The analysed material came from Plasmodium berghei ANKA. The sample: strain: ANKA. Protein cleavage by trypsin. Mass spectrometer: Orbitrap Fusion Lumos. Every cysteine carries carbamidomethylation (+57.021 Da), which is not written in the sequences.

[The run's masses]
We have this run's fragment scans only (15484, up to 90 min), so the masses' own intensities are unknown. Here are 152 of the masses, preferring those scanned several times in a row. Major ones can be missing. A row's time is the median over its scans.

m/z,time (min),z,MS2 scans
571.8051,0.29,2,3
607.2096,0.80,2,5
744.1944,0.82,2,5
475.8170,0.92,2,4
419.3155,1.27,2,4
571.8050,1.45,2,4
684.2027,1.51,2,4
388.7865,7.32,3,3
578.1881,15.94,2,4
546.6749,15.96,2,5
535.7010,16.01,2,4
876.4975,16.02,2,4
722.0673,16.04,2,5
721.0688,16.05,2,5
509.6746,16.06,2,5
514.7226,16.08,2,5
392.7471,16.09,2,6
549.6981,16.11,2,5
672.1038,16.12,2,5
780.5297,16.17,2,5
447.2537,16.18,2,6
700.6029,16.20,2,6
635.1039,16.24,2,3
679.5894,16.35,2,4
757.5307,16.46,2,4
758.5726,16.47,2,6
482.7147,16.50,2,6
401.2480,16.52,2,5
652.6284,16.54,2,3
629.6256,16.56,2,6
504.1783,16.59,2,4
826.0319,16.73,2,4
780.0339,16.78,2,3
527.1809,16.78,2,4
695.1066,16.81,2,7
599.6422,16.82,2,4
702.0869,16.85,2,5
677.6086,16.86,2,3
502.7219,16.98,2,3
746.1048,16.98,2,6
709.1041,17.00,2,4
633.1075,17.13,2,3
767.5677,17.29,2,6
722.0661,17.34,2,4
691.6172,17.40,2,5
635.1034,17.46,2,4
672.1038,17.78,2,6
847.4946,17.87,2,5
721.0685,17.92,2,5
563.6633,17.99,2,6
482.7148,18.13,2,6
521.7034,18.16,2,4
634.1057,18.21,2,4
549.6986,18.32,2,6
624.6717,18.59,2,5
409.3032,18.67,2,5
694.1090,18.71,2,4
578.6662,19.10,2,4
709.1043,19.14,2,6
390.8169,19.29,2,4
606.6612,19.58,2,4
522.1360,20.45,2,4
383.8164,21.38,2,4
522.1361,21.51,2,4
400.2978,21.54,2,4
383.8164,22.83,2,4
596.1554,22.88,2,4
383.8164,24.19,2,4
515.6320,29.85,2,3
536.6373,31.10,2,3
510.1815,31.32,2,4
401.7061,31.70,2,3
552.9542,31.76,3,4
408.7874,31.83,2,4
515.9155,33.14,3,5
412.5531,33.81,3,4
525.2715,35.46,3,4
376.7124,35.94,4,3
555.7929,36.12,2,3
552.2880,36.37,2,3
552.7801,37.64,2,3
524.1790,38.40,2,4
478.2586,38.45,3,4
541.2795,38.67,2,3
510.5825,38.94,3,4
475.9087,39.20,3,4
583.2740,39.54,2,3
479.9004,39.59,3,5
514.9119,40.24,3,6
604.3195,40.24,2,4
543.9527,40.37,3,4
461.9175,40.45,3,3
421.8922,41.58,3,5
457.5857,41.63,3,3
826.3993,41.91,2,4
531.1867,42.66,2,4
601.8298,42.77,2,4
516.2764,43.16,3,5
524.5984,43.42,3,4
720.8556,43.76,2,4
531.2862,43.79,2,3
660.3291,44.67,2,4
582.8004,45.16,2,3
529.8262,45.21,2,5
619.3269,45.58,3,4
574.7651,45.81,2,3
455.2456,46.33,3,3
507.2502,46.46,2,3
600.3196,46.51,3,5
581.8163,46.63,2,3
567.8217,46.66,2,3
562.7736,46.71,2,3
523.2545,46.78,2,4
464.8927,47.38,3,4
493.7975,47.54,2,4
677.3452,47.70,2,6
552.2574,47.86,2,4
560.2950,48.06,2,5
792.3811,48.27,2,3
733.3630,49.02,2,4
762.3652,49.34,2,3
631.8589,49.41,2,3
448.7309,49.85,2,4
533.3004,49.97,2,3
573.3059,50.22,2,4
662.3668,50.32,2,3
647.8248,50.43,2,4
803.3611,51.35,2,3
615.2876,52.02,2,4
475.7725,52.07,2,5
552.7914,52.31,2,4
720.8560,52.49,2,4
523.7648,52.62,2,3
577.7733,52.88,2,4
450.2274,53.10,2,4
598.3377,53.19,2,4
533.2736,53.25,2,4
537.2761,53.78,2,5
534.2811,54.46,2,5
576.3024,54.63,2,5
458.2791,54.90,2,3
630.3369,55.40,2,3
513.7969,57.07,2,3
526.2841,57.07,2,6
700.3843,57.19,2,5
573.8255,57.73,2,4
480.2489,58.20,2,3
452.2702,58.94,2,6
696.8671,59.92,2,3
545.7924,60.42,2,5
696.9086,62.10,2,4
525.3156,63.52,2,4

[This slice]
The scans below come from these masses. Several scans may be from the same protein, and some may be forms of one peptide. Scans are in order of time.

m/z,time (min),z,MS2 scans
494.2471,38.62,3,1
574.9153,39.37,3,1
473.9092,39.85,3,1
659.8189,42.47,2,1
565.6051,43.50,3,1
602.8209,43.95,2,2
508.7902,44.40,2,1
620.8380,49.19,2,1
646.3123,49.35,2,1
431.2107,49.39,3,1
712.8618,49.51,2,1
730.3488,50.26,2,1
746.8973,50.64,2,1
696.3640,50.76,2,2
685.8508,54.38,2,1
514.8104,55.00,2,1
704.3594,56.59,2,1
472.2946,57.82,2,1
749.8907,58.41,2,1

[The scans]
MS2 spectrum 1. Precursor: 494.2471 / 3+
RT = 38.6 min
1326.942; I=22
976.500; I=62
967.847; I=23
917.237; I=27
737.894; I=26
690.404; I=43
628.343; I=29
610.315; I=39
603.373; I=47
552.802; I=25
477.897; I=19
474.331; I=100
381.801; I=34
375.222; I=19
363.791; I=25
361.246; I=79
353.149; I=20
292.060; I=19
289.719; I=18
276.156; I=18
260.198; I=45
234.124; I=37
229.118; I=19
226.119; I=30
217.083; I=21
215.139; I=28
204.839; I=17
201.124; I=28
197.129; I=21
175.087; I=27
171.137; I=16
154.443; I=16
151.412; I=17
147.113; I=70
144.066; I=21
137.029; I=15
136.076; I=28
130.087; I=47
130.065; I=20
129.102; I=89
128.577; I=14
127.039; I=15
What it could be:
1) NFDKGDNSEITIK: near certain, 99%
Peak annotations: 129.102 [y1-H2O] | 130.087 [y1-NH3] | 147.113 [y1] | 197.129 [IT-H2O internal] | 215.139 [IT internal] | 217.083 [SE internal] | 234.124 [a2] | 260.198 [y2] | 361.246 [y3] | 474.331 [y4] | 552.802 [y10^2] | 603.373 [y5] | 610.315 [y11^2] | 690.404 [y6] | 976.500 [y9]

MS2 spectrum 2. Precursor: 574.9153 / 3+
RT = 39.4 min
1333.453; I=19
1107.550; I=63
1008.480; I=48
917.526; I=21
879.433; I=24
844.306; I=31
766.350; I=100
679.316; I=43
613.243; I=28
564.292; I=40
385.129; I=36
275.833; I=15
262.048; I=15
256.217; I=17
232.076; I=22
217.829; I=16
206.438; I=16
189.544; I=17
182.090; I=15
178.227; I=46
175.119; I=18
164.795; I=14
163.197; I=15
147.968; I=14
What it could be:
1) ACSCHVEISDNQFR: near certain, 99%
Peak annotations: 175.119 [y1] | 232.076 [b2] | 385.129 [SCH internal] | 564.292 [y4] | 679.316 [y5] | 766.350 [y6] | 844.306 [b7] | 879.433 [y7] | 1008.480 [y8] | 1107.550 [y9]

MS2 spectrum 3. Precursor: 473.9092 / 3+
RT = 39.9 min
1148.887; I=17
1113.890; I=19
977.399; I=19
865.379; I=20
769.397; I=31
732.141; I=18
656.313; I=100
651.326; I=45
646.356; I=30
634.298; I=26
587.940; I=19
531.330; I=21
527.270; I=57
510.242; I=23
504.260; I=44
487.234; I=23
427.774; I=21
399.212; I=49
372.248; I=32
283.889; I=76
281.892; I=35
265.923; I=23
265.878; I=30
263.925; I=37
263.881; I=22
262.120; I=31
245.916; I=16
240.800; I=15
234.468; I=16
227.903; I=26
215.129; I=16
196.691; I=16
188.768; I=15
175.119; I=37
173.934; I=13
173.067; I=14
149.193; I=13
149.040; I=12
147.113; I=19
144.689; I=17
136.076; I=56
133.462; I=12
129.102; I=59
What it could be:
1) KNFNFLEQSHR: near certain, 99%
Peak annotations: 175.119 [y1] | 399.212 [y3] | 487.234 [b4-NH3] | 504.260 [b4] | 510.242 [y4-NH3] | 527.270 [y4] | 634.298 [b5-NH3] | 651.326 [b5] | 656.313 [y5] | 769.397 [y6]

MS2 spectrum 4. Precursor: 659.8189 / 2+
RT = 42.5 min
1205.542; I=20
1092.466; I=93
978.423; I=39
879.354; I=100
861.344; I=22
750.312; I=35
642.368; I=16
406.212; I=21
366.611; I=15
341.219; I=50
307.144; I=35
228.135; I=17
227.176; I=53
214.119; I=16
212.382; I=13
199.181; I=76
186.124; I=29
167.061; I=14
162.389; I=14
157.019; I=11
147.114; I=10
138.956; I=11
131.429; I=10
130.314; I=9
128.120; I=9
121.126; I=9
What it could be:
1) ILNVEDNDVCK: near certain, 99%
Peak annotations: 147.114 [y1] | 186.124 [NV-CO internal] | 199.181 [a2] | 214.119 [NV internal] | 227.176 [b2] | 228.135 [LN internal] | 307.144 [y2] | 341.219 [b3] | 406.212 [y3] | 750.312 [y6] | 861.344 [y7-H2O] | 879.354 [y7] | 978.423 [y8] | 1092.466 [y9] | 1205.542 [y10]

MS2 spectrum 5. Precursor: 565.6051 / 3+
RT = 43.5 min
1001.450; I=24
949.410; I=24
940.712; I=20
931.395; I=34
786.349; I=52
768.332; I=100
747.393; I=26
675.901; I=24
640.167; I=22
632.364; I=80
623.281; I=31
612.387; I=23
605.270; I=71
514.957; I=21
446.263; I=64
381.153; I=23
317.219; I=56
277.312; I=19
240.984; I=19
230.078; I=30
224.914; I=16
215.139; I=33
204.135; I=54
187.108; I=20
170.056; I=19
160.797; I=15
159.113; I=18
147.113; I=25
What it could be:
1) ELNHEYYNSVEIGK: near certain, 99%
Peak annotations: 147.113 [y1] | 159.113 [y3^2] | 187.108 [y2-NH3] | 204.135 [y2] | 215.139 [a2] | 317.219 [y3] | 381.153 [NHE internal] | 446.263 [y4] | 605.270 [b5-H2O] | 623.281 [b5] | 632.364 [y6] | 768.332 [b6-H2O] | 786.349 [b6] | 931.395 [b7-H2O] | 949.410 [b7]

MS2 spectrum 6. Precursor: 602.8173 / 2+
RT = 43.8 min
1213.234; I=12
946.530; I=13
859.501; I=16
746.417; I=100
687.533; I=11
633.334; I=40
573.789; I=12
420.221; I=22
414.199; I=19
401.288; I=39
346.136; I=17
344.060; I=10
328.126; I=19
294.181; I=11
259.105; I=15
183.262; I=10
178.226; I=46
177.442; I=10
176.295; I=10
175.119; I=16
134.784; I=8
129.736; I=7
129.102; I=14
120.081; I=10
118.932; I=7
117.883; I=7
What it could be:
1) SGNSIINVTSGR: near certain, 99%
Peak annotations: 175.119 [y1] | 259.105 [b3] | 328.126 [b4-H2O] | 346.136 [b4] | 420.221 [y4] | 633.334 [y6] | 746.417 [y7] | 859.501 [y8] | 946.530 [y9]

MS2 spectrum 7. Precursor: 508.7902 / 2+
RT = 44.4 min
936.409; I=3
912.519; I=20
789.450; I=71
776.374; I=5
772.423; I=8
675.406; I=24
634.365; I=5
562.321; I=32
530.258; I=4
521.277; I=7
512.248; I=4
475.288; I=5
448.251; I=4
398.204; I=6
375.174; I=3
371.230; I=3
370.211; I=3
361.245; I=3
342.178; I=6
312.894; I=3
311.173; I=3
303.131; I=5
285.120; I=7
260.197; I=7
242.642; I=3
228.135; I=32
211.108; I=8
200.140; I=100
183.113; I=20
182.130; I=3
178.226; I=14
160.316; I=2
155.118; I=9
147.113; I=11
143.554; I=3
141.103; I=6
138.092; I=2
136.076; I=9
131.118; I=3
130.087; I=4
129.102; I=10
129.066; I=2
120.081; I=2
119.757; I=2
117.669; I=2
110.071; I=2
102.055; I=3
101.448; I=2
What it could be:
1) NLNISNTIK: near certain, 99%
Peak annotations: 129.102 [y1-H2O] | 130.087 [y1-NH3] | 147.113 [y1] | 200.140 [a2] | 211.108 [b2-NH3] | 228.135 [b2] | 260.197 [y2] | 285.120 [SNT-H2O internal] | 303.131 [SNT internal] | 342.178 [b3] | 361.245 [y3] | 475.288 [y4] | 562.321 [y5] | 675.406 [y6] | 772.423 [y7-NH3] | 789.450 [y7]

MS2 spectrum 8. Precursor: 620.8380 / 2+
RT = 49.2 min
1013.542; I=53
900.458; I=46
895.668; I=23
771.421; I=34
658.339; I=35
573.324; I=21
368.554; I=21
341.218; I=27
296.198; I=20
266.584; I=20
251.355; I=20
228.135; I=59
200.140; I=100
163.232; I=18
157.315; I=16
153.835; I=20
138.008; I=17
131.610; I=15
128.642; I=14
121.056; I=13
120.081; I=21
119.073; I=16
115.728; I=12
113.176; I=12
What it could be:
1) NLLELYNHPK: very likely, 90%
Peak annotations: 200.140 [a2] | 228.135 [b2] | 341.218 [b3] | 771.421 [y6] | 900.458 [y7] | 1013.542 [y8]

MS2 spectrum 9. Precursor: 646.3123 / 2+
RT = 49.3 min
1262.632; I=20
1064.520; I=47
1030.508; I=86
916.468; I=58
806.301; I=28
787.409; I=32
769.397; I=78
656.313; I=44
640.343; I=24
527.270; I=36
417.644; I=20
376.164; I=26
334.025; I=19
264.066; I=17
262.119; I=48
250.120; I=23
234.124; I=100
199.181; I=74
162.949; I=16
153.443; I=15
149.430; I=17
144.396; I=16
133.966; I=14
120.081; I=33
Against scan 3, this peptide measures about 128.10 Da lighter. Recurring here: that scan's y4, y5 and y6. Shifted by that mass: scan 3's b4 to 376.164 (b3 here).
What it could be:
1) NFNFLEQSHR: near certain, 99%
Peak annotations: 120.081 [imm(F)] | 234.124 [a2] | 262.119 [b2] | 376.164 [b3] | 527.270 [y4] | 656.313 [y5] | 769.397 [y6] | 916.468 [y7] | 1030.508 [y8]

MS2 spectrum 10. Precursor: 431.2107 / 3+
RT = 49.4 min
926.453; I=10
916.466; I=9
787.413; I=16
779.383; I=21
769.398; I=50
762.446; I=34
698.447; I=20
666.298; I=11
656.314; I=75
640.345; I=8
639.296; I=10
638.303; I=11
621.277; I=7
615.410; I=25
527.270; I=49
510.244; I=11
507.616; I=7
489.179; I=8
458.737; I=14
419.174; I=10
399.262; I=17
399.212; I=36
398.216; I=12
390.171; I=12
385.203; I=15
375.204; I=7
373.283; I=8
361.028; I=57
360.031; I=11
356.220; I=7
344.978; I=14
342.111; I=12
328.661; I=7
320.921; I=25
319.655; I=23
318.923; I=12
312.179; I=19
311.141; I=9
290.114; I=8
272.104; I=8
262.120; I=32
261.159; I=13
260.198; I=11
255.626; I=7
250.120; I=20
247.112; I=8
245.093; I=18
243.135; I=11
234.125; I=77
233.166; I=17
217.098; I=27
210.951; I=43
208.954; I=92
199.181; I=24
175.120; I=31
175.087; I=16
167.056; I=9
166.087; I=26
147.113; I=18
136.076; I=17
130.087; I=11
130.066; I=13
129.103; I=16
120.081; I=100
Same neutral mass as scan 9, in a different charge state and at about the same time. Recurring here: that scan's b2, y4, y5, y6 and y7.
What it could be:
1) NFNFLEQSHR: near certain, 99%
Peak annotations: 120.081 [imm(F)] | 175.120 [y1] | 233.166 [FL-CO internal] | 234.125 [a2] | 243.135 [LE internal] | 245.093 [b2-NH3] | 255.626 [y4-NH3^2] | 261.159 [FL internal] | 262.120 [b2] | 312.179 [y2] | 319.655 [y5-H2O^2] | 328.661 [y5^2] | 375.204 [NFL internal] | 385.203 [y6^2] | 399.212 [y3] | 458.737 [y7^2] | 510.244 [y4-NH3] | 527.270 [y4] | 638.303 [y5-H2O] | 656.314 [y5] | 769.398 [y6] | 916.466 [y7]

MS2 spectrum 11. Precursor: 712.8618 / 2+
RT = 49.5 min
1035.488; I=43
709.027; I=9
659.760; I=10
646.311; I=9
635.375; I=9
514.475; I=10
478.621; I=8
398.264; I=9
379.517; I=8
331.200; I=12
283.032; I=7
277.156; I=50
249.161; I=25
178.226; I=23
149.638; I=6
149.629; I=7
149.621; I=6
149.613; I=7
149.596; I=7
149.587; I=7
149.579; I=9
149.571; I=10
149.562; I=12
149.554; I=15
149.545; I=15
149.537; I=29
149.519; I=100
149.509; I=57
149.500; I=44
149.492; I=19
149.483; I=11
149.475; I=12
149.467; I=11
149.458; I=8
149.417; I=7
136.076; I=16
What it could be:
1) IYIFQNSNNPSK: very likely, 90%
Peak annotations: 136.076 [imm(Y)] | 249.161 [a2] | 277.156 [b2] | 331.200 [y3] | 646.311 [y6] | 1035.488 [y9]

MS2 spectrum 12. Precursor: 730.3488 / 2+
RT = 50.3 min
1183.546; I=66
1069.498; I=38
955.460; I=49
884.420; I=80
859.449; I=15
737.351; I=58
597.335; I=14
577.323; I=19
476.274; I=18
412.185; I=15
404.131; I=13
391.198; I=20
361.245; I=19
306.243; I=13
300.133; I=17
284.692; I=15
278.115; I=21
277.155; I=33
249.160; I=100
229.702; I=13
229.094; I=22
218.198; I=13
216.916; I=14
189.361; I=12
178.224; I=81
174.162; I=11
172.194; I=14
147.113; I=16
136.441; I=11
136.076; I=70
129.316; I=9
What it could be:
1) IYNNAFCTDTLK: near certain, 99%
Peak annotations: 136.076 [imm(Y)] | 147.113 [y1] | 229.094 [NN internal] | 249.160 [a2] | 277.155 [b2] | 278.115 [YN internal] | 300.133 [NNA internal] | 361.245 [y3] | 391.198 [b3] | 476.274 [y4] | 577.323 [y5] | 737.351 [y6] | 884.420 [y7] | 955.460 [y8] | 1069.498 [y9] | 1183.546 [y10]

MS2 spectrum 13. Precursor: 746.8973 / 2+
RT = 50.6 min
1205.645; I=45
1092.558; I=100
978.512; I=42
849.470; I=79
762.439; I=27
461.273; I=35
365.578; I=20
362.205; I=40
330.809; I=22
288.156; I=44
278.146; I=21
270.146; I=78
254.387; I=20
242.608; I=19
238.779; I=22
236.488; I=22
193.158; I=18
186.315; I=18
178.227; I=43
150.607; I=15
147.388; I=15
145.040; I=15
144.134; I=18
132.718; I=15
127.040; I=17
What it could be:
1) SSILNESSTIVNTK: near certain, 99%
Peak annotations: 270.146 [b3-H2O] | 288.156 [b3] | 362.205 [y3] | 461.273 [y4] | 762.439 [y7] | 849.470 [y8] | 978.512 [y9] | 1092.558 [y10] | 1205.645 [y11]

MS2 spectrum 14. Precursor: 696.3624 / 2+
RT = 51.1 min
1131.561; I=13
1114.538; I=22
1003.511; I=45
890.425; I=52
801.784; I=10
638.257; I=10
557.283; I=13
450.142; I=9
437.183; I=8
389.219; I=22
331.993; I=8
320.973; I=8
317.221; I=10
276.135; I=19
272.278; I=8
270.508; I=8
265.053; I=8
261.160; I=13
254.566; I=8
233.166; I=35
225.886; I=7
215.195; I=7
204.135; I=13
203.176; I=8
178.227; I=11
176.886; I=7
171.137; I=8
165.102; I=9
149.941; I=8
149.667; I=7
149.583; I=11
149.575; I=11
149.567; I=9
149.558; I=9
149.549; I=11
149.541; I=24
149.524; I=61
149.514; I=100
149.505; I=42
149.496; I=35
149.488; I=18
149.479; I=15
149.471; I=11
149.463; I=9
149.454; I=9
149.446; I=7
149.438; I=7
What it could be:
1) IFQINENSEIGK: very likely, 90%
Peak annotations: 204.135 [y2] | 233.166 [a2] | 261.160 [b2] | 317.221 [y3] | 389.219 [b3] | 557.283 [y10-H2O^2] | 890.425 [y8] | 1003.511 [y9] | 1114.538 [y10-NH3] | 1131.561 [y10]

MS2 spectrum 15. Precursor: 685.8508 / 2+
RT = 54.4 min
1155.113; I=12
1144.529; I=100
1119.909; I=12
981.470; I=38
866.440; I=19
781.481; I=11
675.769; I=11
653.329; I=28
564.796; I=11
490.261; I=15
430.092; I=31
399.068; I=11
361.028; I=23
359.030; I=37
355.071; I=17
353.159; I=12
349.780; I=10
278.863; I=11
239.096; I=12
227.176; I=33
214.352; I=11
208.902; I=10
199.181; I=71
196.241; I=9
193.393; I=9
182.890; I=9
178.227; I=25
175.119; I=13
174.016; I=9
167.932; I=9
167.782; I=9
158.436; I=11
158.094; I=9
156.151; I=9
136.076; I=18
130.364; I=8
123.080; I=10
What it could be:
1) IIYDNVYSIDR: near certain, 99%
Peak annotations: 136.076 [imm(Y)] | 158.094 [y1-NH3] | 175.119 [y1] | 199.181 [a2] | 227.176 [b2] | 490.261 [y4] | 653.329 [y5] | 866.440 [y7] | 981.470 [y8] | 1144.529 [y9]

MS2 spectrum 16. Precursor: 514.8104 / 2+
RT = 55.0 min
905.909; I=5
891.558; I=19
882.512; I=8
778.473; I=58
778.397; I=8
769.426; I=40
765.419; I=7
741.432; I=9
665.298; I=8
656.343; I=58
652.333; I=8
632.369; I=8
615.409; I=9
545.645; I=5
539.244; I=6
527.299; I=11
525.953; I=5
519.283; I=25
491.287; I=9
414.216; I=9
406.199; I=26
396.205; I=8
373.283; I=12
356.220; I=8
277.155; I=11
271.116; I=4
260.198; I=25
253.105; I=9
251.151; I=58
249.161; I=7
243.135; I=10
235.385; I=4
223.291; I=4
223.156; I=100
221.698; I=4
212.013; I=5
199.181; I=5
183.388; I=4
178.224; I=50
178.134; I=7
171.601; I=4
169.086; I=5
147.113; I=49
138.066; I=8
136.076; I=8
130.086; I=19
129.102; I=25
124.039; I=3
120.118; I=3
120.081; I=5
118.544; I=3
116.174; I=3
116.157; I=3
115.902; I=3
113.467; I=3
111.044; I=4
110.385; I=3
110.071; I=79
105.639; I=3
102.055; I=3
What it could be:
1) HIYLEILK: near certain, 99%
Peak annotations: 102.055 [imm(E)] | 110.071 [imm(H)] | 129.102 [y1-H2O] | 130.086 [y1-NH3] | 136.076 [imm(Y)] | 147.113 [y1] | 223.156 [a2] | 243.135 [LE internal] | 249.161 [IY-CO internal] | 251.151 [b2] | 260.198 [y2] | 277.155 [IY internal] | 356.220 [LEI internal] | 373.283 [y3] | 396.205 [b3-H2O] | 406.199 [YLE internal] | 414.216 [b3] | 519.283 [IYLE internal] | 527.299 [b4] | 615.409 [y5] | 656.343 [b5] | 741.432 [a6] | 769.426 [b6] | 778.473 [y6] | 882.512 [b7] | 891.558 [y7]
Further peaks fit a co-eluting peptide: NNHADLILLDNYK (3+, m/z 514.94): 539.244 [y4] | 652.333 [y5] | 665.298 [b6] | 765.419 [y6]

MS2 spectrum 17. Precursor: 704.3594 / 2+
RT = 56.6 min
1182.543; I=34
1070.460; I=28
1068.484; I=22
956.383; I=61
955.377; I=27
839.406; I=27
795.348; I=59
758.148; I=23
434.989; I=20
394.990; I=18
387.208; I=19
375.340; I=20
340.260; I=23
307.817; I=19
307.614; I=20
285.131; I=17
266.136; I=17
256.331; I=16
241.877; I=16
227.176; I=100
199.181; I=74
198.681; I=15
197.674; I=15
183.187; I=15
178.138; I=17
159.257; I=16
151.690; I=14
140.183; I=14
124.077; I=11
What it could be:
1) LIIICPYNCNK: very likely, 90%
Peak annotations: 199.181 [a2] | 227.176 [b2] | 340.260 [b3] | 387.208 [IIC internal] | 795.348 [y6] | 955.377 [y7]

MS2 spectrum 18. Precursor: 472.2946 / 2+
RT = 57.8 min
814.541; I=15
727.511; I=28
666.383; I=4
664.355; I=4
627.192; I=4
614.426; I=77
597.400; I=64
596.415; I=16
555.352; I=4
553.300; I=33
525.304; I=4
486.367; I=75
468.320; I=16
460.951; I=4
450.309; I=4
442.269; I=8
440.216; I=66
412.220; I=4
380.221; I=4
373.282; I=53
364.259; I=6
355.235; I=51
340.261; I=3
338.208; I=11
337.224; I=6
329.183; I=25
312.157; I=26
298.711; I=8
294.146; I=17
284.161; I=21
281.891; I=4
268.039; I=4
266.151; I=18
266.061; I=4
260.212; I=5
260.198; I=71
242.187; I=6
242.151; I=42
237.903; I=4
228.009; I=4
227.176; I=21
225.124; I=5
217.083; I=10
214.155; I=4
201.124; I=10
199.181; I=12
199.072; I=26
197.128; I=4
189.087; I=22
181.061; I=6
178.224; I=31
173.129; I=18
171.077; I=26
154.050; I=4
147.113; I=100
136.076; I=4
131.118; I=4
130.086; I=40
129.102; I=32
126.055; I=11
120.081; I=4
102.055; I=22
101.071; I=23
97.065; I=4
What it could be:
1) ESIQLLIK: near certain, 99%
Peak annotations: 101.071 [imm(Q)] | 102.055 [a1] | 129.102 [y1-H2O] | 130.086 [y1-NH3] | 147.113 [y1] | 173.129 [SI-CO internal] | 189.087 [a2] | 199.072 [b2-H2O] | 199.181 [LL-CO internal] | 201.124 [SI internal] | 214.155 [IQ-CO internal] | 217.083 [b2] | 227.176 [LL internal] | 242.151 [IQ internal] | 242.187 [y2-H2O] | 260.198 [y2] | 312.157 [b3-H2O] | 329.183 [SIQ internal] | 340.261 [LLI internal] | 355.235 [IQL internal] | 364.259 [y6^2] | 373.282 [y3] | 440.216 [b4-H2O] | 442.269 [SIQL internal] | 468.320 [IQLL internal] | 486.367 [y4] | 553.300 [b5-H2O] | 597.400 [y5-NH3] | 614.426 [y5] | 666.383 [b6-H2O] | 727.511 [y6] | 814.541 [y7]

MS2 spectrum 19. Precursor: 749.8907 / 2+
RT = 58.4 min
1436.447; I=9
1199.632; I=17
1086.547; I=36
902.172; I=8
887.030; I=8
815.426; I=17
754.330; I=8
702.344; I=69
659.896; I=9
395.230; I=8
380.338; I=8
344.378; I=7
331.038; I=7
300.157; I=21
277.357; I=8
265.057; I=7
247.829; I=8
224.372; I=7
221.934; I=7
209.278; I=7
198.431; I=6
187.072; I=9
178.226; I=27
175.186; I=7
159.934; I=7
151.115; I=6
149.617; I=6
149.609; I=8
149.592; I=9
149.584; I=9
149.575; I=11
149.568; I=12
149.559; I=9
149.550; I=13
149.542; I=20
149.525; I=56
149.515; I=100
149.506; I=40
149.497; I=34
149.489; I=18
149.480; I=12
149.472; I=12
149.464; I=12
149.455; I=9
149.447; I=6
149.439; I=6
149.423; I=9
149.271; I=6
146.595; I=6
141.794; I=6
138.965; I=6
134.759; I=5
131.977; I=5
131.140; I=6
What it could be:
1) EGIIGDVLPENNTK: very likely, 90%
Peak annotations: 187.072 [b2] | 300.157 [b3] | 395.230 [b4-H2O] | 702.344 [y6] | 815.426 [y7] | 1086.547 [y10] | 1199.632 [y11]

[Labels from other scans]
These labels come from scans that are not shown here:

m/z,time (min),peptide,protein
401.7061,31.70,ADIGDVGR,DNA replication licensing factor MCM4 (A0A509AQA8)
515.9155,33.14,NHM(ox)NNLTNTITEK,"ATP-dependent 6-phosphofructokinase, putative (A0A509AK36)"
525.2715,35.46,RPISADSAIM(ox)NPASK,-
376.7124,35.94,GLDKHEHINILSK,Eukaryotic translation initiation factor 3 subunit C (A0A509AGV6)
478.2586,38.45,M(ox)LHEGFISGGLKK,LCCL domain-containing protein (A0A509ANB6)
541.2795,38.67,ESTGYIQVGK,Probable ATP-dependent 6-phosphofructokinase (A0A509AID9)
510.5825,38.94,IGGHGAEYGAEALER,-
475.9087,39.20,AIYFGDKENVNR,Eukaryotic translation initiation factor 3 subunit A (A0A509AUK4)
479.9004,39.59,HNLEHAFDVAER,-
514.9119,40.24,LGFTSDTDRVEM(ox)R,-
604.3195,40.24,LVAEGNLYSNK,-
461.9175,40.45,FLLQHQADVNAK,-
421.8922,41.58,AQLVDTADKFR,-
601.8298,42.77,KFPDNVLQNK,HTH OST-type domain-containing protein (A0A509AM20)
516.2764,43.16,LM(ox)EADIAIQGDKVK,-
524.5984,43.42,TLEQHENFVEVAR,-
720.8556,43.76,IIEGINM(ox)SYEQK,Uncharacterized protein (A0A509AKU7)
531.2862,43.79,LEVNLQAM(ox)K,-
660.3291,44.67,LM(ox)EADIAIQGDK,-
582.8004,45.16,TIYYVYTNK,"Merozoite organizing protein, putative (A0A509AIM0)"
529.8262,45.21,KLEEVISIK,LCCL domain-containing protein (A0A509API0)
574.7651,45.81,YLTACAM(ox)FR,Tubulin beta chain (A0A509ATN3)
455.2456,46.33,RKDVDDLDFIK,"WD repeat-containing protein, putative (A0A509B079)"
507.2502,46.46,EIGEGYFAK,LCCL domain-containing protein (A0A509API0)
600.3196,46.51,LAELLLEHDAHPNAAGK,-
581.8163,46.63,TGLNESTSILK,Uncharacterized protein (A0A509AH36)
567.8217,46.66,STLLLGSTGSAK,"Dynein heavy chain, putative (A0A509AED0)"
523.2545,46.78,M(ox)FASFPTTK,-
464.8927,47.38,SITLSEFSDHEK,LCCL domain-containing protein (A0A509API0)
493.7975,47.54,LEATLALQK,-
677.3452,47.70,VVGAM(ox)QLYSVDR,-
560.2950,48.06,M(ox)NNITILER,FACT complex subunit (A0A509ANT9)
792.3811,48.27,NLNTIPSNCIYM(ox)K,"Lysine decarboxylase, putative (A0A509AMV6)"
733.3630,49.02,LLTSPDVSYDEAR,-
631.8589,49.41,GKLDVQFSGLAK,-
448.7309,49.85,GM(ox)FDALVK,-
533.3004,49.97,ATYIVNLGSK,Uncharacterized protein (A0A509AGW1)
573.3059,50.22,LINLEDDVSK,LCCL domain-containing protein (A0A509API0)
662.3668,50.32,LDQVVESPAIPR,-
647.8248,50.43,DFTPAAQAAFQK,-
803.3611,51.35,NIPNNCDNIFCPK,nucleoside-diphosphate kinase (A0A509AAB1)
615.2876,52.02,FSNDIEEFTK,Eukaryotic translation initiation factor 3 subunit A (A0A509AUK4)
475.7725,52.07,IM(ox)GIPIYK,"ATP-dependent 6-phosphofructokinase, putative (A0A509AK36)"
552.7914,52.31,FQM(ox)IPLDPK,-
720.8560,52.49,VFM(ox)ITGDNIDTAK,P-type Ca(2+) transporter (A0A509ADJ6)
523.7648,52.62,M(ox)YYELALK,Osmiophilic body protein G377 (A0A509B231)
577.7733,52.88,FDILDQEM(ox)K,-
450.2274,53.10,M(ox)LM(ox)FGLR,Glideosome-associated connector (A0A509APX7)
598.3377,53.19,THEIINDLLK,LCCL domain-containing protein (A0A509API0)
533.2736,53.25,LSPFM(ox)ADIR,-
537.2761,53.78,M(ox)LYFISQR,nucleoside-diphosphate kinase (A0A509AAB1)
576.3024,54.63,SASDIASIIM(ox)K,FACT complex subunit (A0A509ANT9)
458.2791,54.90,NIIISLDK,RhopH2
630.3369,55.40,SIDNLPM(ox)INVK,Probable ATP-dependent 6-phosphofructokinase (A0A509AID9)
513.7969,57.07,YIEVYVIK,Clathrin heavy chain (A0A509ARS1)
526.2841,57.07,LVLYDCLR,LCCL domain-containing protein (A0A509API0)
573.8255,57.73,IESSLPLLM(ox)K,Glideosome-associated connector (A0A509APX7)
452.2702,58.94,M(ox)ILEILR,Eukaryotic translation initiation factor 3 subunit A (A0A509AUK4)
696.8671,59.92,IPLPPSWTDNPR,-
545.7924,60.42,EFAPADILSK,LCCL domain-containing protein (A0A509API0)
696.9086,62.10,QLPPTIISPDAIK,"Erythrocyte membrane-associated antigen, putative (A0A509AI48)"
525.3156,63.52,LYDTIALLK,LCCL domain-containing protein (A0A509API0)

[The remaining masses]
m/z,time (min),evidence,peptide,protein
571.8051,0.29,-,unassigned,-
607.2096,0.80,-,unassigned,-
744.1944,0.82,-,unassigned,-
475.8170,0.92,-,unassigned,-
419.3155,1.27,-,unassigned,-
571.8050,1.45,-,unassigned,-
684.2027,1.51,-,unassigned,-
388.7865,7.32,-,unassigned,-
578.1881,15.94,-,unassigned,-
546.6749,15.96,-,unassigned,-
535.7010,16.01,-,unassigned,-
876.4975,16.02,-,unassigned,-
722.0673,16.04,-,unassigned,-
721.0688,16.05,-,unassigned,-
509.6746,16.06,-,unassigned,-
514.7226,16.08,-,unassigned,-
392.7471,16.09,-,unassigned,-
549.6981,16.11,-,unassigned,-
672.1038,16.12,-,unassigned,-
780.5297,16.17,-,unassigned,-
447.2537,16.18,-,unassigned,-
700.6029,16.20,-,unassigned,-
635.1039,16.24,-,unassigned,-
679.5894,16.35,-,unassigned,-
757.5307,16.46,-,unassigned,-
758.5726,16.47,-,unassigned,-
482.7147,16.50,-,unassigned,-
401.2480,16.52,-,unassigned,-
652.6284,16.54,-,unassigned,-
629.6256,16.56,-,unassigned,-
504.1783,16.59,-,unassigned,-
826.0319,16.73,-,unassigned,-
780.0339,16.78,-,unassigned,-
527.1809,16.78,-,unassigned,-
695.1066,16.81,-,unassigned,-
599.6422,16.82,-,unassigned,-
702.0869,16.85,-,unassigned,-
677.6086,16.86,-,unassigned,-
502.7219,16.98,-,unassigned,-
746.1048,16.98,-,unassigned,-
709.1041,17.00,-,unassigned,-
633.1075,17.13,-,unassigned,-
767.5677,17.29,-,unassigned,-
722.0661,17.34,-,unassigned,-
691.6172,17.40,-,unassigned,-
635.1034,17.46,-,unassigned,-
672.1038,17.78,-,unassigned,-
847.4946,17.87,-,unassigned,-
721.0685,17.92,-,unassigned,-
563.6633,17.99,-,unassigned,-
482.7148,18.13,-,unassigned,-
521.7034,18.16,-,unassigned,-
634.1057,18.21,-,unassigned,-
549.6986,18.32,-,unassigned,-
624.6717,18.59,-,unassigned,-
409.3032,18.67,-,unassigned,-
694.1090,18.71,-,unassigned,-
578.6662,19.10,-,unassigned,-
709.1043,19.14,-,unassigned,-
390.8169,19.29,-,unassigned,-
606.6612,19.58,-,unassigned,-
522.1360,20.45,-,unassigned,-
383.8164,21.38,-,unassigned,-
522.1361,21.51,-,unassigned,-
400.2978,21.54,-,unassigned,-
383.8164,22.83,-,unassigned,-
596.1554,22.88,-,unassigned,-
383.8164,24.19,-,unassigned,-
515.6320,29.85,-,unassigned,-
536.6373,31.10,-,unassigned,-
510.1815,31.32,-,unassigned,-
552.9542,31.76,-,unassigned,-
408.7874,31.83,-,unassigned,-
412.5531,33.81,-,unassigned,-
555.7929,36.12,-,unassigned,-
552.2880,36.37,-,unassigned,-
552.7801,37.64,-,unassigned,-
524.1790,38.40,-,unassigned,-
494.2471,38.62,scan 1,NFDKGDNSEITIK,Cilia- and flagella-associated protein 61 N-terminal domain-containing protein (A0A509ASL6)
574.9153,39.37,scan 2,ACSCHVEISDNQFR,Cilia- and flagella-associated protein 61 N-terminal domain-containing protein (A0A509ASL6)
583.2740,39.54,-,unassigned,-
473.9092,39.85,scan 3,KNFNFLEQSHR,Cilia- and flagella-associated protein 61 N-terminal domain-containing protein (A0A509ASL6)
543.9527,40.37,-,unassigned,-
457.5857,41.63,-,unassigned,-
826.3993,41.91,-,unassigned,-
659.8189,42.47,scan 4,ILNVEDNDVCK,Cilia- and flagella-associated protein 61 N-terminal domain-containing protein (A0A509ASL6)
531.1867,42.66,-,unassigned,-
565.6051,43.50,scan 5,ELNHEYYNSVEIGK,Cilia- and flagella-associated protein 61 N-terminal domain-containing protein (A0A509ASL6)
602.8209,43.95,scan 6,SGNSIINVTSGR,Cilia- and flagella-associated protein 61 N-terminal domain-containing protein (A0A509ASL6)
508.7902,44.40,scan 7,NLNISNTIK,Cilia- and flagella-associated protein 61 N-terminal domain-containing protein (A0A509ASL6)
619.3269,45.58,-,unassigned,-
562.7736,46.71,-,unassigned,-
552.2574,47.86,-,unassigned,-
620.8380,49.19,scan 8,NLLELYNHPK,"Transcription elongation factor SPT6, putative (A0A509ALD3)"
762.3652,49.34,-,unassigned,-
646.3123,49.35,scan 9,NFNFLEQSHR,Cilia- and flagella-associated protein 61 N-terminal domain-containing protein (A0A509ASL6)
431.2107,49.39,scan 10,NFNFLEQSHR,Cilia- and flagella-associated protein 61 N-terminal domain-containing protein (A0A509ASL6)
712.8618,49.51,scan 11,IYIFQNSNNPSK,"Transcription elongation factor SPT6, putative (A0A509ALD3)"
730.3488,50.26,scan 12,IYNNAFCTDTLK,Cilia- and flagella-associated protein 61 N-terminal domain-containing protein (A0A509ASL6)
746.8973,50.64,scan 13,SSILNESSTIVNTK,"Transcription elongation factor SPT6, putative (A0A509ALD3)"
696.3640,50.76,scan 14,IFQINENSEIGK,Cilia- and flagella-associated protein 61 N-terminal domain-containing protein (A0A509ASL6)
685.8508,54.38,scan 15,IIYDNVYSIDR,Cilia- and flagella-associated protein 61 N-terminal domain-containing protein (A0A509ASL6)
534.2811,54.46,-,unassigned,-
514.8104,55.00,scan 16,HIYLEILK,"Transcription elongation factor SPT6, putative (A0A509ALD3)"
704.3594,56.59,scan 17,LIIICPYNCNK,Cilia- and flagella-associated protein 61 N-terminal domain-containing protein (A0A509ASL6)
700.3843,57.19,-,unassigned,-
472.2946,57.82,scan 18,ESIQLLIK,Cilia- and flagella-associated protein 61 N-terminal domain-containing protein (A0A509ASL6)
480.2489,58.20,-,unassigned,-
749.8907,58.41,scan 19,EGIIGDVLPENNTK,Cilia- and flagella-associated protein 61 N-terminal domain-containing protein (A0A509ASL6)

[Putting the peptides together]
- Scans 1, 2, 3, 4, 5, 6, 7, 9, 10, 12, 14, 15, 17, 18 and 19: 14 peptides of Cilia- and flagella-associated protein 61 N-terminal domain-containing protein (PBANKA_1450400, A0A509ASL6). These scans cover residues 420-428, 509-522, 783-794, 853-866, 1002-1012, 1055-1065, 1156-1167, 1173-1185, 1312-1322, 1521-1534, 1676-1687, 1808-1815 and 1831-1841 of its 1872 residues.
- Scans 8, 11, 13 and 16: 4 peptides of Transcription elongation factor SPT6, putative (PBANKA_1036000, A0A509ALD3). These scans cover residues 574-587, 1215-1222, 1263-1274 and 2278-2287 of its 2437 residues.